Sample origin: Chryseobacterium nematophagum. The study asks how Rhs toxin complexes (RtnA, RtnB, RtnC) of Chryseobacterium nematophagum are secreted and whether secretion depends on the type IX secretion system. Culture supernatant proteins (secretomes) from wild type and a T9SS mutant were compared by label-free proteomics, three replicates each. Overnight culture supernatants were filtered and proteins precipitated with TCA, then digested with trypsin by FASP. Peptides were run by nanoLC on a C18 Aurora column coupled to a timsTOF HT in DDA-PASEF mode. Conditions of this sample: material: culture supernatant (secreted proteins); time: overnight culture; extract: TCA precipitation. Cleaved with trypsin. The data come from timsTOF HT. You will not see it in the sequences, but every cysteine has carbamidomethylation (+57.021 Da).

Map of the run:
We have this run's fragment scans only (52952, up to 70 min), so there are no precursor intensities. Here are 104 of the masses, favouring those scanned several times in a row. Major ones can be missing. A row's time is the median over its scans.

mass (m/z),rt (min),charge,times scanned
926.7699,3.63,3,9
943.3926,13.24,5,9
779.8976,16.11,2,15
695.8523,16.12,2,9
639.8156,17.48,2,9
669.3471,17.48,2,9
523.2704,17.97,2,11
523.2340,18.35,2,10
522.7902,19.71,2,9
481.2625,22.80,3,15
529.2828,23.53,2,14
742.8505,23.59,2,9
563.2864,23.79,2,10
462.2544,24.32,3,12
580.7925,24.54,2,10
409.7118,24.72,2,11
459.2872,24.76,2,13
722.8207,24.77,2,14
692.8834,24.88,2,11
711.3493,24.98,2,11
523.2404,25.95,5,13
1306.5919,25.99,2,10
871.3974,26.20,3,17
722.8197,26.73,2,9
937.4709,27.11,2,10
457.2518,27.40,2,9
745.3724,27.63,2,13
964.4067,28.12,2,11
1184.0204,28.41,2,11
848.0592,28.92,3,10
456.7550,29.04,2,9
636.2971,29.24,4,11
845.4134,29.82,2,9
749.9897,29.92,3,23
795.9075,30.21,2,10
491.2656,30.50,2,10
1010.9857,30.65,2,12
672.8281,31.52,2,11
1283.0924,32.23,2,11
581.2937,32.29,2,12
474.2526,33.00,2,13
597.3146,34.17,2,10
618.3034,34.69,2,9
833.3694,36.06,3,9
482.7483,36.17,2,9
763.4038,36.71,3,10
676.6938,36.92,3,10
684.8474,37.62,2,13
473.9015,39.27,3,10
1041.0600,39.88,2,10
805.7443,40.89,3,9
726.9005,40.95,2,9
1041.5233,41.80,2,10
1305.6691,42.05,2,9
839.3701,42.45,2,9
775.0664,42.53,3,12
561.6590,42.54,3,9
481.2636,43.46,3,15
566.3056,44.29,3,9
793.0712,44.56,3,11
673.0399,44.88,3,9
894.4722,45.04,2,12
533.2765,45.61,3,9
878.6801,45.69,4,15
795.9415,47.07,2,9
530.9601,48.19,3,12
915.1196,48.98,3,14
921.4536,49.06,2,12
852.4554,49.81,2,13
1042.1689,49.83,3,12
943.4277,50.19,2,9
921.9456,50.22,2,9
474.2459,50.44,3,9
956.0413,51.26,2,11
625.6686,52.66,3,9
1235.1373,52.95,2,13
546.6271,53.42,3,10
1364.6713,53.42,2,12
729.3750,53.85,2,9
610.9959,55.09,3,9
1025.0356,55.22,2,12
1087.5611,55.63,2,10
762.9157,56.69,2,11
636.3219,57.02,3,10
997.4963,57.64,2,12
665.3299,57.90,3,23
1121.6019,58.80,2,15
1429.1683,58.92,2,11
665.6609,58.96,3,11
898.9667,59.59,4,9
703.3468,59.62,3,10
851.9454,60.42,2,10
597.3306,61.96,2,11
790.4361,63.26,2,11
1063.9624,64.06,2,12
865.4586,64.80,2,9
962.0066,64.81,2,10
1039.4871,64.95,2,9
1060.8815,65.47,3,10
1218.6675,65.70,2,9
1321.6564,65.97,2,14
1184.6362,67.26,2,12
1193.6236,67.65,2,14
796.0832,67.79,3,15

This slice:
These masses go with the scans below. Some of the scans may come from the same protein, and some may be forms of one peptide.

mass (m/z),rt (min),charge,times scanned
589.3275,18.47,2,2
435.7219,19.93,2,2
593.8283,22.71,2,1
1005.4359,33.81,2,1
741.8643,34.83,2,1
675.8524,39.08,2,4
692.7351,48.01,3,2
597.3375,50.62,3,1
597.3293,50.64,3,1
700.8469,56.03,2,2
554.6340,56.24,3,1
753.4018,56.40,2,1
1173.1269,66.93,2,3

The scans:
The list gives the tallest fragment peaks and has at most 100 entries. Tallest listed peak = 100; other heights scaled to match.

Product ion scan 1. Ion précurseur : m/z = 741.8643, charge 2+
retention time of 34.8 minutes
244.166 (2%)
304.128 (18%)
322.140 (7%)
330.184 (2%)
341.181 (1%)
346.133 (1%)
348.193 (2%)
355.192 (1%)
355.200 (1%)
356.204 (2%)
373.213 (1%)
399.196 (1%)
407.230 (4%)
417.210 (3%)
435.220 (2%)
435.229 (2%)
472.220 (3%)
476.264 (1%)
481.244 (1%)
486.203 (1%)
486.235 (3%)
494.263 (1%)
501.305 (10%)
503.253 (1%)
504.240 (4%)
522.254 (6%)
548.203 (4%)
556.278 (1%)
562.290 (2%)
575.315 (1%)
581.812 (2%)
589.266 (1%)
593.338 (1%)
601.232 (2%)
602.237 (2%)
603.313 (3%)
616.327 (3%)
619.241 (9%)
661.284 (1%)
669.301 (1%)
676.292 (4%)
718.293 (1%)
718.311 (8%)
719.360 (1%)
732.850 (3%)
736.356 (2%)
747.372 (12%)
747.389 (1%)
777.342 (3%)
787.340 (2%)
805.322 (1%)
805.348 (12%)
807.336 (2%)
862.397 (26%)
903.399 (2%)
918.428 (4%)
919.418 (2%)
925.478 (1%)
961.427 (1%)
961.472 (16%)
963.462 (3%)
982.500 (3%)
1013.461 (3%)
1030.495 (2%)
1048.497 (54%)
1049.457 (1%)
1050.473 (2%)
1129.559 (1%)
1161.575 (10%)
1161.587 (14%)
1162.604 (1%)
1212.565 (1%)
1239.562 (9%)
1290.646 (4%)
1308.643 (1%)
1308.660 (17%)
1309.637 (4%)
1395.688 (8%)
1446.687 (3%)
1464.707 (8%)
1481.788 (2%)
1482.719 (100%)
Top hit: SSFLSVDMDKEPK (confidence 99%)
Matched peaks:
y2 +PK	244.166
y3 +E	373.213
y4 +K	501.305
y5 +D	616.327
y6 +M	747.372
y7 +D	862.397
y8 +V	961.472
y8^2+	481.244
y9 +S	1048.497
y10 +L	1161.587
y11 +F	1308.643
y12 +S	1395.688
b3 +SSF	322.140
b4 +L	435.220
b5 +S	522.254
b7 +VD	736.356
b11	1239.562
y3-18	355.200
y9-18	1030.495
y11-18	1290.646
b3-18	304.128
b4-18	417.210
b5-18	504.240
b6-18	603.313
a4	407.230
a5	494.263
precursor-18^2+	732.850
precursor	1482.719
int(SFL-18)	330.184
int(SFL)	348.193

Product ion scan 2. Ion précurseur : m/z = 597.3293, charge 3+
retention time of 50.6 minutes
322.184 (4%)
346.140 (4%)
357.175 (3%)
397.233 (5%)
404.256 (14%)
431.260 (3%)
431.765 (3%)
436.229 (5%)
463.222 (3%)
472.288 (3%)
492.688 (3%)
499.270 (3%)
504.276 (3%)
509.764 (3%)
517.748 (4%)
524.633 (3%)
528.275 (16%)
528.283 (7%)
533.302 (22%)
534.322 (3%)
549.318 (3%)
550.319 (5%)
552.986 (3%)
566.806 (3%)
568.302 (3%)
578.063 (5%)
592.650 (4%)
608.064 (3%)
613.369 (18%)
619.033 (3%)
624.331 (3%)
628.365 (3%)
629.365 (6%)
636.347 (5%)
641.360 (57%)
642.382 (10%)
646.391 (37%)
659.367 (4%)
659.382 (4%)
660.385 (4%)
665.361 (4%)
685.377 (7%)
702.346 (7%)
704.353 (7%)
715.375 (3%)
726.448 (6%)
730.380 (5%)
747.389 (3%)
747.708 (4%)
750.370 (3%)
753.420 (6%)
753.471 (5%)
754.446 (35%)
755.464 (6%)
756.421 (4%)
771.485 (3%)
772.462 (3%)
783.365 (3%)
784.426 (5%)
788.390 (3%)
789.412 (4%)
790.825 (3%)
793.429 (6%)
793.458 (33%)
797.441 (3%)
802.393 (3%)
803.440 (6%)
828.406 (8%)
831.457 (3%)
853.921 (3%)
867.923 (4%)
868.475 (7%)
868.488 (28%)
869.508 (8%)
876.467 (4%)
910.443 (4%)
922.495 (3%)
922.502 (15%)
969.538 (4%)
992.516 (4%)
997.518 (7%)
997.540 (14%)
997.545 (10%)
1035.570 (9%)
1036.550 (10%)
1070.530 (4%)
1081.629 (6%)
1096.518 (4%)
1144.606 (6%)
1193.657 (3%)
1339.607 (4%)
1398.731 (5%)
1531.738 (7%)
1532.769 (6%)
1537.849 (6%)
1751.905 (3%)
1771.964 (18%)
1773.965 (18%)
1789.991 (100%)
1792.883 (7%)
Top hit: RIEELLNEFLETRK (confidence 99%)
Matched peaks:
y3 +TRK	404.256
y4 +E	533.302
y5 +L	646.391
y6 +F	793.458
y6^2+	397.233
y7 +E	922.502
y8 +N	1036.550
b4	528.275
b5 +L	641.360
b6 +L	754.446
b7 +N	868.488
b8 +E	997.540
b8^2+	499.270
b9 +F	1144.606
y5-17	629.365
y8-18^2+	509.764
y9-17^2+	566.806
b5-17	624.331
a5	613.369
a6	726.448
a8	969.538
precursor	1789.991
int(LNE)	357.175

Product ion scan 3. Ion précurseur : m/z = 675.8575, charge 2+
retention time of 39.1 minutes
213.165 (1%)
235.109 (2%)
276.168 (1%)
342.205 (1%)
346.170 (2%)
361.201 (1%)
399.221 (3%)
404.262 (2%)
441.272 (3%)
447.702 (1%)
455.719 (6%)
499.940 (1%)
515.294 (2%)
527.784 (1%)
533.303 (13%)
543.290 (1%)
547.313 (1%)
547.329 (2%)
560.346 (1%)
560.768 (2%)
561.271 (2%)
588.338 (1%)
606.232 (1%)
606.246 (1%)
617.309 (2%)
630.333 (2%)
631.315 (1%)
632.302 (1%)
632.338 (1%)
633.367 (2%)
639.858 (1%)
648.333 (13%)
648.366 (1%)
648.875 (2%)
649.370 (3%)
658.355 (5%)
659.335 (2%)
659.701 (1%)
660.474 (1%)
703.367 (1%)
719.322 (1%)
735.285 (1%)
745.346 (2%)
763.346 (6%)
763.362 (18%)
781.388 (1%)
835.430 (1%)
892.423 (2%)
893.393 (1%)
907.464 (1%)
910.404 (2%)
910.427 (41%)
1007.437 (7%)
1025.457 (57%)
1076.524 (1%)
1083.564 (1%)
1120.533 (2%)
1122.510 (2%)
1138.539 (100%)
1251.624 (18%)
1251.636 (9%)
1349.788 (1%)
Top hit: VILDQYIMNGGK (confidence 90%)
Matched peaks:
y8	910.427
y8^2+	455.719
y9 +D	1025.457
y10 +L	1138.539
y11 +I	1251.636
b4	441.272
y8-17	893.393
y9-18	1007.437
y10-18	1120.533
y10-18^2+	560.768
y10-17^2+	561.271
y11-18^2+	617.309

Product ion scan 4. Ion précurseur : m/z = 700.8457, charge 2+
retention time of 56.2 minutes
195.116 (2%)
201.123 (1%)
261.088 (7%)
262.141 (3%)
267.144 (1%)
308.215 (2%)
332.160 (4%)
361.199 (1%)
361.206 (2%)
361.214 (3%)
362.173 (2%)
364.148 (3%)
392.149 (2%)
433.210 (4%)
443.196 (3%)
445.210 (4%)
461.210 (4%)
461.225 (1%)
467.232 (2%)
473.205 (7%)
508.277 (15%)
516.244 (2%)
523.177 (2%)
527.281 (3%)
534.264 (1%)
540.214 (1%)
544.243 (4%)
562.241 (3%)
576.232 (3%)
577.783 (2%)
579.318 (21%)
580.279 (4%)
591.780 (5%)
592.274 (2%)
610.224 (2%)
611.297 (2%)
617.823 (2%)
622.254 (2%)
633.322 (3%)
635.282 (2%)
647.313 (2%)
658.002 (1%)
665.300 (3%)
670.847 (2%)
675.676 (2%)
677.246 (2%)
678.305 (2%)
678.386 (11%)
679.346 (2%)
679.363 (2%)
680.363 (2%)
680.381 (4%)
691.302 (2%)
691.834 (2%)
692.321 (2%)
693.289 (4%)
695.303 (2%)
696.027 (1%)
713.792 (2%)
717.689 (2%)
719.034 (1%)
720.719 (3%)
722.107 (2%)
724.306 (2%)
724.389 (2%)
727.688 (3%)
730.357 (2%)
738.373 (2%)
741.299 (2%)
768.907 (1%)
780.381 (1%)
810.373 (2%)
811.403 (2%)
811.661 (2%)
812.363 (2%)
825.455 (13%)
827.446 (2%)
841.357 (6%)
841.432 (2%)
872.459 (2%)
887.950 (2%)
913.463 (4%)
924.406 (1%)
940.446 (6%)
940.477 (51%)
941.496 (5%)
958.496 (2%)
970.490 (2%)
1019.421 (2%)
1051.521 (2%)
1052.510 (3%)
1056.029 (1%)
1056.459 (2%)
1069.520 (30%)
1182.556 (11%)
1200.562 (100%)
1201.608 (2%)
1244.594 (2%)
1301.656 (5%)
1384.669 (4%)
Top hit: no confident match

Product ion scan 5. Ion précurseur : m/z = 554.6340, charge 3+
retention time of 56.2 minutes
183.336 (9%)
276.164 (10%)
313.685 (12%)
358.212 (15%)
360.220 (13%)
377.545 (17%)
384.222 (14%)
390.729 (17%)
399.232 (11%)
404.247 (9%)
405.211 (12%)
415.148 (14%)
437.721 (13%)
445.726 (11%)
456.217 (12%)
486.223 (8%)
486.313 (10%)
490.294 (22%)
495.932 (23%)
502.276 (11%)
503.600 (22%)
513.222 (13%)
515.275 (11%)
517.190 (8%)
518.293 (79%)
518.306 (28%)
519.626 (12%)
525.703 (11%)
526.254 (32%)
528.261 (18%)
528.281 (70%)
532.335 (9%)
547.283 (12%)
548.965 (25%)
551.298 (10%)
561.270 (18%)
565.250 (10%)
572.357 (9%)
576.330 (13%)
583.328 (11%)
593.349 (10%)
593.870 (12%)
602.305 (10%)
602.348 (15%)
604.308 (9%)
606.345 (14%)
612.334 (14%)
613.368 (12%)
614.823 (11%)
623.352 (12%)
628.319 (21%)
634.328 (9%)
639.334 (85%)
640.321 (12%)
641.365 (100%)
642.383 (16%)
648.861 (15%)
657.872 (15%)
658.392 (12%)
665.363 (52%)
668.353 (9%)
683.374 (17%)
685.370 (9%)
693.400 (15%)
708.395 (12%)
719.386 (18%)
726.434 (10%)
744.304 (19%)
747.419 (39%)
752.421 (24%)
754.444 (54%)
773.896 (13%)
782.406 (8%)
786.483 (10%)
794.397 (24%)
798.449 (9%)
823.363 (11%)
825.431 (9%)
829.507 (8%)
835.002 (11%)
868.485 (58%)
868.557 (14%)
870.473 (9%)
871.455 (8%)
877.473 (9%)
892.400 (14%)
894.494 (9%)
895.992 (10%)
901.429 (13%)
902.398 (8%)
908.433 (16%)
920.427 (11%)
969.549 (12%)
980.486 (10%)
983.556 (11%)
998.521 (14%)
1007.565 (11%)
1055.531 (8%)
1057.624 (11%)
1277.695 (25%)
Relative to scan 2, the neutral mass is about 128.09 Da lighter. The peaks in common include scan 2's b4, b5, b6 and b7. Shifted by that mass: scan 2's y3 to 276.164 (y2 here), y4 to 405.211 (y3 here), y5 to 518.293 (y4 here), y6 to 665.363 (y5 here).
Top hit: RIEELLNEFLETR (confidence 99%)
Matched peaks:
y2 +TR	276.164
y3 +E	405.211
y4 +L	518.293
y5 +F	665.363
y6 +E	794.397
y7 +N	908.433
b3 +RIE	399.232
b4 +E	528.281
b5 +L	641.365
b6 +L	754.444
b7 +N	868.485
y7-18^2+	445.726
b5-18	623.352
b8-17	980.486
a5	613.368
precursor-17^3+	548.965

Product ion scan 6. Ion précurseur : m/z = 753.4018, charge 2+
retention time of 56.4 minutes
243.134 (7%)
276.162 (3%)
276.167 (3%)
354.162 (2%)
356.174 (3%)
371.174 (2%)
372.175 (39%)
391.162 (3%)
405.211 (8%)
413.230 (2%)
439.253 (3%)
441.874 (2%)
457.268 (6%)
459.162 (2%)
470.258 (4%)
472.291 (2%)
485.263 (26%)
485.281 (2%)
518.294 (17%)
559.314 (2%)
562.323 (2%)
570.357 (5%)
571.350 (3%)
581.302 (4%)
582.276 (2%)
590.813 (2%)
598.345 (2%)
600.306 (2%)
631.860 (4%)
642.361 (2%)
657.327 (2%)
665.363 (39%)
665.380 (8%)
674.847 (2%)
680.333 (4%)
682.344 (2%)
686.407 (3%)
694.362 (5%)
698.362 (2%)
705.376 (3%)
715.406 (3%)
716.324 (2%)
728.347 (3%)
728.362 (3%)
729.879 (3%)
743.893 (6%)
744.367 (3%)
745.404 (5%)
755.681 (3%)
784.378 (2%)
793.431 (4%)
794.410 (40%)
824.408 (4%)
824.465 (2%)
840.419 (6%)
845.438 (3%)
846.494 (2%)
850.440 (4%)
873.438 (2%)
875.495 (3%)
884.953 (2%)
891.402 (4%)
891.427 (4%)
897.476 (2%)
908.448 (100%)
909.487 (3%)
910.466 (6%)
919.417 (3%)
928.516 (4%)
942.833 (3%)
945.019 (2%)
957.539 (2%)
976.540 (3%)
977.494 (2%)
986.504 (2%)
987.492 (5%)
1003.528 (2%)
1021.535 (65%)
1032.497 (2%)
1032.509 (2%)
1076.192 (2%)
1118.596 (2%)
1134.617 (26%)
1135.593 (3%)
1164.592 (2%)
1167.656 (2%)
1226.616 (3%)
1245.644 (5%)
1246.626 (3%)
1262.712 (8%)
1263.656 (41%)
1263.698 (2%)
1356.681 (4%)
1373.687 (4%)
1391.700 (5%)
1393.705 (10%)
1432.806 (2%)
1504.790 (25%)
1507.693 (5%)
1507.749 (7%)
Against scan 5, this peptide measures about 156.09 Da lighter. The peaks in common include scan 5's y2, y3, y4, y5, y6 and y7. Moved by the same mass: scan 5's b3 to 243.134 (b2 here), b5 to 485.263 (b4 here), b6 to 598.345 (b5 here).
Top hit: IEELLNEFLETR (confidence 99%)
Matched peaks:
y2 +TR	276.167
y3 +E	405.211
y4 +L	518.294
y5 +F	665.363
y6 +E	794.410
y7 +N	908.448
y8 +L	1021.535
y9 +L	1134.617
y10 +E	1263.656
b2 +IE	243.134
b3 +E	372.175
b4 +L	485.263
b5 +L	598.345
y7-17	891.427
y8-18	1003.528
y10-18	1245.644
y10-17	1246.626
b3-18	354.162
b7-17	824.408
a4	457.268
int(NEF)	391.162
int(ELLN)	470.258

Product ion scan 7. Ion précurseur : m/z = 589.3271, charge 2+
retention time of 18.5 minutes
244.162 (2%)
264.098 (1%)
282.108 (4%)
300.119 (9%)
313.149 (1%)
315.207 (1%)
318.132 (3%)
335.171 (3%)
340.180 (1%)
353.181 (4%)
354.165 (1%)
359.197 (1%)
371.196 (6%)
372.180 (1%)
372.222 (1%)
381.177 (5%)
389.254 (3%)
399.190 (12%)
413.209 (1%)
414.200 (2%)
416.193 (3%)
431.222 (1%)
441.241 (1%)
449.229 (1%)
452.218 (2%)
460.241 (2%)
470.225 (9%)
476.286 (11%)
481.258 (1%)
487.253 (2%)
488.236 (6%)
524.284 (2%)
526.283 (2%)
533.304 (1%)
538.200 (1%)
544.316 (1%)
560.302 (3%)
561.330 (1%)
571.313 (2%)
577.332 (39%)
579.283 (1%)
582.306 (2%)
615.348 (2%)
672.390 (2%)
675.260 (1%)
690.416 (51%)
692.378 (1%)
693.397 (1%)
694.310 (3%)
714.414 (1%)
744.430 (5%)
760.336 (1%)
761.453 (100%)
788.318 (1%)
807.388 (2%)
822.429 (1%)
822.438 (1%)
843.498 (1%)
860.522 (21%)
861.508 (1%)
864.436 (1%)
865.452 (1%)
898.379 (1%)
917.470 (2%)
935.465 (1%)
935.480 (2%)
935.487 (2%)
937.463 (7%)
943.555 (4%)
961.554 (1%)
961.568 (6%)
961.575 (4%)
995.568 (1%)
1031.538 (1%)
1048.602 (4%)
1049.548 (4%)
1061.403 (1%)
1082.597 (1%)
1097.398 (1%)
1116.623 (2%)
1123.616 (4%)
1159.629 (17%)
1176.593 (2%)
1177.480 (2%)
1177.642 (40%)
Top hit: ESTVAITSNKK (confidence 99%)
Matched peaks:
y3 +NKK	389.254
y4 +S	476.286
y5 +T	577.332
y6 +I	690.416
y7 +A	761.453
y8 +V	860.522
y9 +T	961.568
y10 +S	1048.602
b3 +EST	318.132
b5 +VA	488.236
b10	1031.538
y3-17	372.222
y5-17	560.302
y7-17	744.430
y8-17	843.498
y9-18	943.555
b3-18	300.119
b4-18	399.190
b5-18	470.225
a5	460.241
precursor	1177.642

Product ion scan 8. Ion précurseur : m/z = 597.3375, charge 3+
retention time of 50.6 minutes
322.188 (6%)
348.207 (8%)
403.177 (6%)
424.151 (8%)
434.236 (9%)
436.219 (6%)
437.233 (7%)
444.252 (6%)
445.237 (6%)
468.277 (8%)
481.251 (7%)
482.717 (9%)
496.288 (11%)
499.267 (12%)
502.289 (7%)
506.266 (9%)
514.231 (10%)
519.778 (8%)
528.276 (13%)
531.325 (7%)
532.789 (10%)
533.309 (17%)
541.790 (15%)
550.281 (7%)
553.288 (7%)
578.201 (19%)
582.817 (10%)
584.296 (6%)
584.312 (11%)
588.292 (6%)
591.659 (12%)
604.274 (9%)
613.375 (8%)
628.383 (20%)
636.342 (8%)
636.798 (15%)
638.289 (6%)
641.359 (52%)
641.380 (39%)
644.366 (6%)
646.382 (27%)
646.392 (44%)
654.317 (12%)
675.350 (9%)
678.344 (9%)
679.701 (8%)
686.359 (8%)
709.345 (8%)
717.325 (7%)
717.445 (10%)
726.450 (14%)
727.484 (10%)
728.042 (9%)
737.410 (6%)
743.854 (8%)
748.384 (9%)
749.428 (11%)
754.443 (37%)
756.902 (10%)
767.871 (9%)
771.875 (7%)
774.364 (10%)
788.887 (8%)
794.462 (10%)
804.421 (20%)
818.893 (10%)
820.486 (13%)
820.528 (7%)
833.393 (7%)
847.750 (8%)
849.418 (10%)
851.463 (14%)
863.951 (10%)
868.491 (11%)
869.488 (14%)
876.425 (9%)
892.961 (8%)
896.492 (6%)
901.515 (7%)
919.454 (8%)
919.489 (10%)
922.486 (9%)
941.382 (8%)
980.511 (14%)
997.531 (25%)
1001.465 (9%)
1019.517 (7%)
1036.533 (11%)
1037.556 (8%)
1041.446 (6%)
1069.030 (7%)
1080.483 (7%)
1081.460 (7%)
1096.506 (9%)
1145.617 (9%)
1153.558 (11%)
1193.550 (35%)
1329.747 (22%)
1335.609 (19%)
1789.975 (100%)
Same precursor as scan 2 and at about the same time. The peaks in common include scan 2's b6, b7, b8, b8^2+, y4, y5, y7 and y8.
Top hit: RIEELLNEFLETRK (confidence 99%)
Matched peaks:
y4	533.309
y5 +L	646.392
y7 +EF	922.486
y8 +N	1036.533
b4	528.276
b5 +L	641.359
b6 +L	754.443
b7 +N	868.491
b8 +E	997.531
b8^2+	499.267
y5-18	628.383
y8-17	1019.517
b6-17	737.410
b7-17	851.463
b8-17	980.511
a6	726.450
precursor-17^3+	591.659
precursor	1789.975

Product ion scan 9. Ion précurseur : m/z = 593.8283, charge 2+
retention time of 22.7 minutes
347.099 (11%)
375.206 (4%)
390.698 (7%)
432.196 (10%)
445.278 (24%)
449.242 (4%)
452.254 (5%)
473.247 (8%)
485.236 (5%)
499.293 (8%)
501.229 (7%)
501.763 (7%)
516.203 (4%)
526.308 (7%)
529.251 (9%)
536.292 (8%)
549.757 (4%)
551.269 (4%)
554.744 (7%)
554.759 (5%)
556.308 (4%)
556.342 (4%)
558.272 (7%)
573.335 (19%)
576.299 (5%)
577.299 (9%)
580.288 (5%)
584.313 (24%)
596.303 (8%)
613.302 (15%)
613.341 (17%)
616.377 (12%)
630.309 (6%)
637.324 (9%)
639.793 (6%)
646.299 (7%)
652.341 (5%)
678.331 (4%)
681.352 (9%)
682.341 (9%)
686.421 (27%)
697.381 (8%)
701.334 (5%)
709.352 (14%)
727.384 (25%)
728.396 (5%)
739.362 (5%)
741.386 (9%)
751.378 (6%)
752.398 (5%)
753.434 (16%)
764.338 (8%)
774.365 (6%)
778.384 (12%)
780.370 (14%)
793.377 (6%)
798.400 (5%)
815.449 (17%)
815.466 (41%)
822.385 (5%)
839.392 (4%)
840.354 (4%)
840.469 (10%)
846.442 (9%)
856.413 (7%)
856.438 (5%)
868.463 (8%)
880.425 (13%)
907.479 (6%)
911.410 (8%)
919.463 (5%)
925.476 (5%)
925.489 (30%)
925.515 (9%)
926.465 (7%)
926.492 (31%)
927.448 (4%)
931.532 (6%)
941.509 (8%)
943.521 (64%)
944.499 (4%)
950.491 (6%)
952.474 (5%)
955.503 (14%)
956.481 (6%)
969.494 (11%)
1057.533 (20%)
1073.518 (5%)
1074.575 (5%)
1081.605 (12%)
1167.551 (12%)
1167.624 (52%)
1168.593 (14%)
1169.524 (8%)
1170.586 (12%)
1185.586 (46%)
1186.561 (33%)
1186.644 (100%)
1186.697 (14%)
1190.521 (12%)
Top hit: DKQELQNIAK (confidence 99%)
Matched peaks:
y4	445.278
y5 +Q	573.335
y6 +L	686.421
y7 +E	815.466
y8 +Q	943.521
b4	501.229
b7 +LQN	856.413
b8 +I	969.494
y5-17	556.308
y8-18	925.515
y8-17	926.492
b5-18	596.303
b7-17	839.392
b8-17	952.474
a8	941.509
precursor	1186.644
int(ELQN)	485.236

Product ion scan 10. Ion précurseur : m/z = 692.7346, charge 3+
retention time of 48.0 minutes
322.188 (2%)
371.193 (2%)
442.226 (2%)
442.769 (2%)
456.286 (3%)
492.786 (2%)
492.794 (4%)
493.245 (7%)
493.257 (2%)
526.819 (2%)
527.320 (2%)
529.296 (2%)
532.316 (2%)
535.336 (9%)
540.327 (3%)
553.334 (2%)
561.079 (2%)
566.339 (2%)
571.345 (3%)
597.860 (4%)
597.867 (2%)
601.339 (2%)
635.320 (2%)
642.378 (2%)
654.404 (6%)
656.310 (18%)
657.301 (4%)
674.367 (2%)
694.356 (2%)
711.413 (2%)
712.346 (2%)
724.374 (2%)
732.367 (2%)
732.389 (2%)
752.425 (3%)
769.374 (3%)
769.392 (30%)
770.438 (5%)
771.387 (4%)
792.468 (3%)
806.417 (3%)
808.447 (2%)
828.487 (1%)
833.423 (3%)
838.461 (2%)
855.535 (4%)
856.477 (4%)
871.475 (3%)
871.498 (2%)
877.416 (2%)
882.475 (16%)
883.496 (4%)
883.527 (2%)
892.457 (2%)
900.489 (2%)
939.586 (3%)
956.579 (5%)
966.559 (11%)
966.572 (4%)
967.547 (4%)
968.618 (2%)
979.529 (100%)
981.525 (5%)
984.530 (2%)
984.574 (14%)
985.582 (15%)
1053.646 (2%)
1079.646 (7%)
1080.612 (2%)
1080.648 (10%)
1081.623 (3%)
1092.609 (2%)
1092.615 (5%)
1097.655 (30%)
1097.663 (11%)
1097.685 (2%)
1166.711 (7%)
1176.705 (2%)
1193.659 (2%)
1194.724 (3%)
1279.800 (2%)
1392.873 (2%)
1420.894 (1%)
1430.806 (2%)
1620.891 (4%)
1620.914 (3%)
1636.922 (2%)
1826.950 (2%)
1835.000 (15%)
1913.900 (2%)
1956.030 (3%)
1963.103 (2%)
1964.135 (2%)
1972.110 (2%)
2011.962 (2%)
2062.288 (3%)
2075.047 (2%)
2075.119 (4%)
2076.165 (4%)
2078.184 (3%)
Top hit: IKDVAKDITIPLIYGGMTK (confidence 99%)
Matched peaks:
y5	493.245
y6 +Y	656.310
y7 +I	769.392
y8 +L	882.475
y9 +P	979.529
y10 +I	1092.615
y11 +T	1193.659
y15	1620.914
y17 +DV	1835.000
y18 +K	1963.103
b4	456.286
b5 +A	527.320
b7 +KD	770.438
b8 +I	883.527
b9 +T	984.574
b9^2+	492.786
b10 +I	1097.655
b11 +P	1194.724
b11^2+	597.860
b12^2+ +L	654.404
b13 +I	1420.894
b14^2+ +Y	792.468
b7-18	752.425
b9-18	966.559
b9-17	967.547
b10-18	1079.646
b10-18^2+	540.327
b11-18	1176.705
a8	855.535
a9	956.579
a11	1166.711
int(PLIYGG)	601.339
b9 M+1	985.582

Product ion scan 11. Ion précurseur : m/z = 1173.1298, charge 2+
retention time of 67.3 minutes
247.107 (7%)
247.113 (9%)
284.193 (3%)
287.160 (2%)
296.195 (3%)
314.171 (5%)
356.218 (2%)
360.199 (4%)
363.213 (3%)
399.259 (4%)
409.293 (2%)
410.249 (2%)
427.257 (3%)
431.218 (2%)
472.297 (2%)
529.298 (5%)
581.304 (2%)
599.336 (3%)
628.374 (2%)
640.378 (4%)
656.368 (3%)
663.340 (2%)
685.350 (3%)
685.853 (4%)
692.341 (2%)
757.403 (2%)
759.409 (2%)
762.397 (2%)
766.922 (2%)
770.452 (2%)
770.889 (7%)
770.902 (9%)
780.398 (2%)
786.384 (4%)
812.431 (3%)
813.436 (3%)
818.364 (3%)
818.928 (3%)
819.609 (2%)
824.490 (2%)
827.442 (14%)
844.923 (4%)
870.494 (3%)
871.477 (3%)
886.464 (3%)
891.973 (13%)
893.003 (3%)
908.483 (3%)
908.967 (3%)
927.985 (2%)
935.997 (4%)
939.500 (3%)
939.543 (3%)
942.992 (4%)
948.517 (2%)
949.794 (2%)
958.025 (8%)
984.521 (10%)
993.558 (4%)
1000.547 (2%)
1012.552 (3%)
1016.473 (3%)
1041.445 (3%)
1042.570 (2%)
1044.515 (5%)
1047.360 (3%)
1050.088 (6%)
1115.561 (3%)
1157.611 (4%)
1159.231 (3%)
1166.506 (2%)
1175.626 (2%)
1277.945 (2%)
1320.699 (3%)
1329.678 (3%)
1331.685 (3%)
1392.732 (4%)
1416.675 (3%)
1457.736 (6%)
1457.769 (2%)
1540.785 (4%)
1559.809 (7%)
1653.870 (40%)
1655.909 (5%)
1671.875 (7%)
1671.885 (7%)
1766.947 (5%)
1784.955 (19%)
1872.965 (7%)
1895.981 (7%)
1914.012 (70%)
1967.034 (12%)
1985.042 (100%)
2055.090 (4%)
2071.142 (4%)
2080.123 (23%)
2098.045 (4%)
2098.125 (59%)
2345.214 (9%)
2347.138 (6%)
Top hit: not identified

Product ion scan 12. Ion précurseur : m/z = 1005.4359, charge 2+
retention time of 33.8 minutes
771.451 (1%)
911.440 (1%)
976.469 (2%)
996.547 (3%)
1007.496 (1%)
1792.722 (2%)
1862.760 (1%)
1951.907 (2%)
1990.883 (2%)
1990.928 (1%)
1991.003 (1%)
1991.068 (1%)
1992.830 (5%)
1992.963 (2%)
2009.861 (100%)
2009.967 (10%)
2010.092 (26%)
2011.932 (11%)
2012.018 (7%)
Top hit: CFYDDSTEEERVNFAK (confidence 60%)
Matched peaks:
b14	1792.722
precursor	2009.861

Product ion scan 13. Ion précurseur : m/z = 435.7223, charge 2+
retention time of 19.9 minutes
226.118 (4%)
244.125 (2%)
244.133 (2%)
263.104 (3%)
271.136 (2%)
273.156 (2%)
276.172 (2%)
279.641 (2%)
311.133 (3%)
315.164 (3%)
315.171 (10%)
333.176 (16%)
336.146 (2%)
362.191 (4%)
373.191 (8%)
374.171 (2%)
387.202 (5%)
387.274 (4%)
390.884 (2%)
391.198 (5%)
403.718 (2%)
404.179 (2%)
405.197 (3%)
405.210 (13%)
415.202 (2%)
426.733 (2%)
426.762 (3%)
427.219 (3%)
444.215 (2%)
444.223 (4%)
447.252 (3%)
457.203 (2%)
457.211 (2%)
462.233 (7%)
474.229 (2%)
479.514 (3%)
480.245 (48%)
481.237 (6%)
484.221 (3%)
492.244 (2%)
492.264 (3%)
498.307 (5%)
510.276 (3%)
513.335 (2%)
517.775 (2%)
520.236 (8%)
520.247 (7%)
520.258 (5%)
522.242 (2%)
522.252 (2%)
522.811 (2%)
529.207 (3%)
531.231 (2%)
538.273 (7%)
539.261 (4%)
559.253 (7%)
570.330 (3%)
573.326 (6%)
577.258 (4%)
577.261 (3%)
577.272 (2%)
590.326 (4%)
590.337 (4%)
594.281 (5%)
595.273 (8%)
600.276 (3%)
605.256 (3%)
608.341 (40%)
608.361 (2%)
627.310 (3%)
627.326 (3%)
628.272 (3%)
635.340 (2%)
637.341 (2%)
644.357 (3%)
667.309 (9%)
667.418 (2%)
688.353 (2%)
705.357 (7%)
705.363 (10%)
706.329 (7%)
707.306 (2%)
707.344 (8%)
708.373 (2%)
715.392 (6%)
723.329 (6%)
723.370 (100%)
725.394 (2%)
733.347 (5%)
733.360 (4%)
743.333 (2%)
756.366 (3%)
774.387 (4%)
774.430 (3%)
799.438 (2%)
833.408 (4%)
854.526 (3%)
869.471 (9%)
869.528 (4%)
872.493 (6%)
Top hit: FDKFEGK (confidence 98%)
Matched peaks:
y3 +EGK	333.176
y4 +F	480.245
y5 +K	608.341
y6 +D	723.370
y6^2+	362.191
b2 +FD	263.104
b3 +K	391.198
b4 +F	538.273
b5 +E	667.309
y3-18	315.164
y4-18	462.233
y5-18	590.326
y6-18	705.357
b3-18	373.191
b3-17	374.171
b4-18	520.258
b6-18	706.329
b6-17	707.306
a4	510.276
int(KF)	276.172

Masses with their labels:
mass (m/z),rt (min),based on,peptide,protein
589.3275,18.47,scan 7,ESTVAITSNKK,Uncharacterized protein (A0A3M7LF25)
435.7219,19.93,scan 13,FDKFEGK,Polyisoprenoid-binding protein (A0A3M7L5X8)
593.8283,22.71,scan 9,DKQELQNIAK,Protease complex subunit PrcB family protein (A0A3M7L7Q8)
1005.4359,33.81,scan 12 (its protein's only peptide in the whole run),CFYDDSTEEERVNFAK (uncertain),"TerB family tellurite resistance protein (A0A3M7TH27), if the peptide is right (rests on one peptide)"
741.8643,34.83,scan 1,SSFLSVDMDKEPK,Protease complex subunit PrcB family protein (A0A3M7L7Q8)
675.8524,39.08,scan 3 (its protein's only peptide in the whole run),VILDQYIMNGGK,gldG (rests on one peptide)
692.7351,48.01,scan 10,IKDVAKDITIPLIYGGMTK,Polyisoprenoid-binding protein (A0A3M7L5X8)
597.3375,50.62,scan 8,RIEELLNEFLETRK,rimP
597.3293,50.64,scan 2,RIEELLNEFLETRK,rimP
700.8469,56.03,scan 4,unassigned,-
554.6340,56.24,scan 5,RIEELLNEFLETR,rimP
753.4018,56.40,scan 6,IEELLNEFLETR,rimP
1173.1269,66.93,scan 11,unassigned,-

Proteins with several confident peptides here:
- Scans 1 and 9: 2 peptides of Protease complex subunit PrcB family protein (D1632_14570, A0A3M7L7Q8). These scans cover residues 51-73 of its 152 residues.
- Scans 2, 5, 6 and 8: 3 peptides of Ribosome maturation factor RimP (rimP, A0A3M7LED1). These scans cover residues 6-19 of its 155 residues.
- Scans 10 and 13: 2 peptides of Polyisoprenoid-binding protein (D1632_16935, A0A3M7L5X8). These scans cover residues 48-54 and 124-142 of its 189 residues.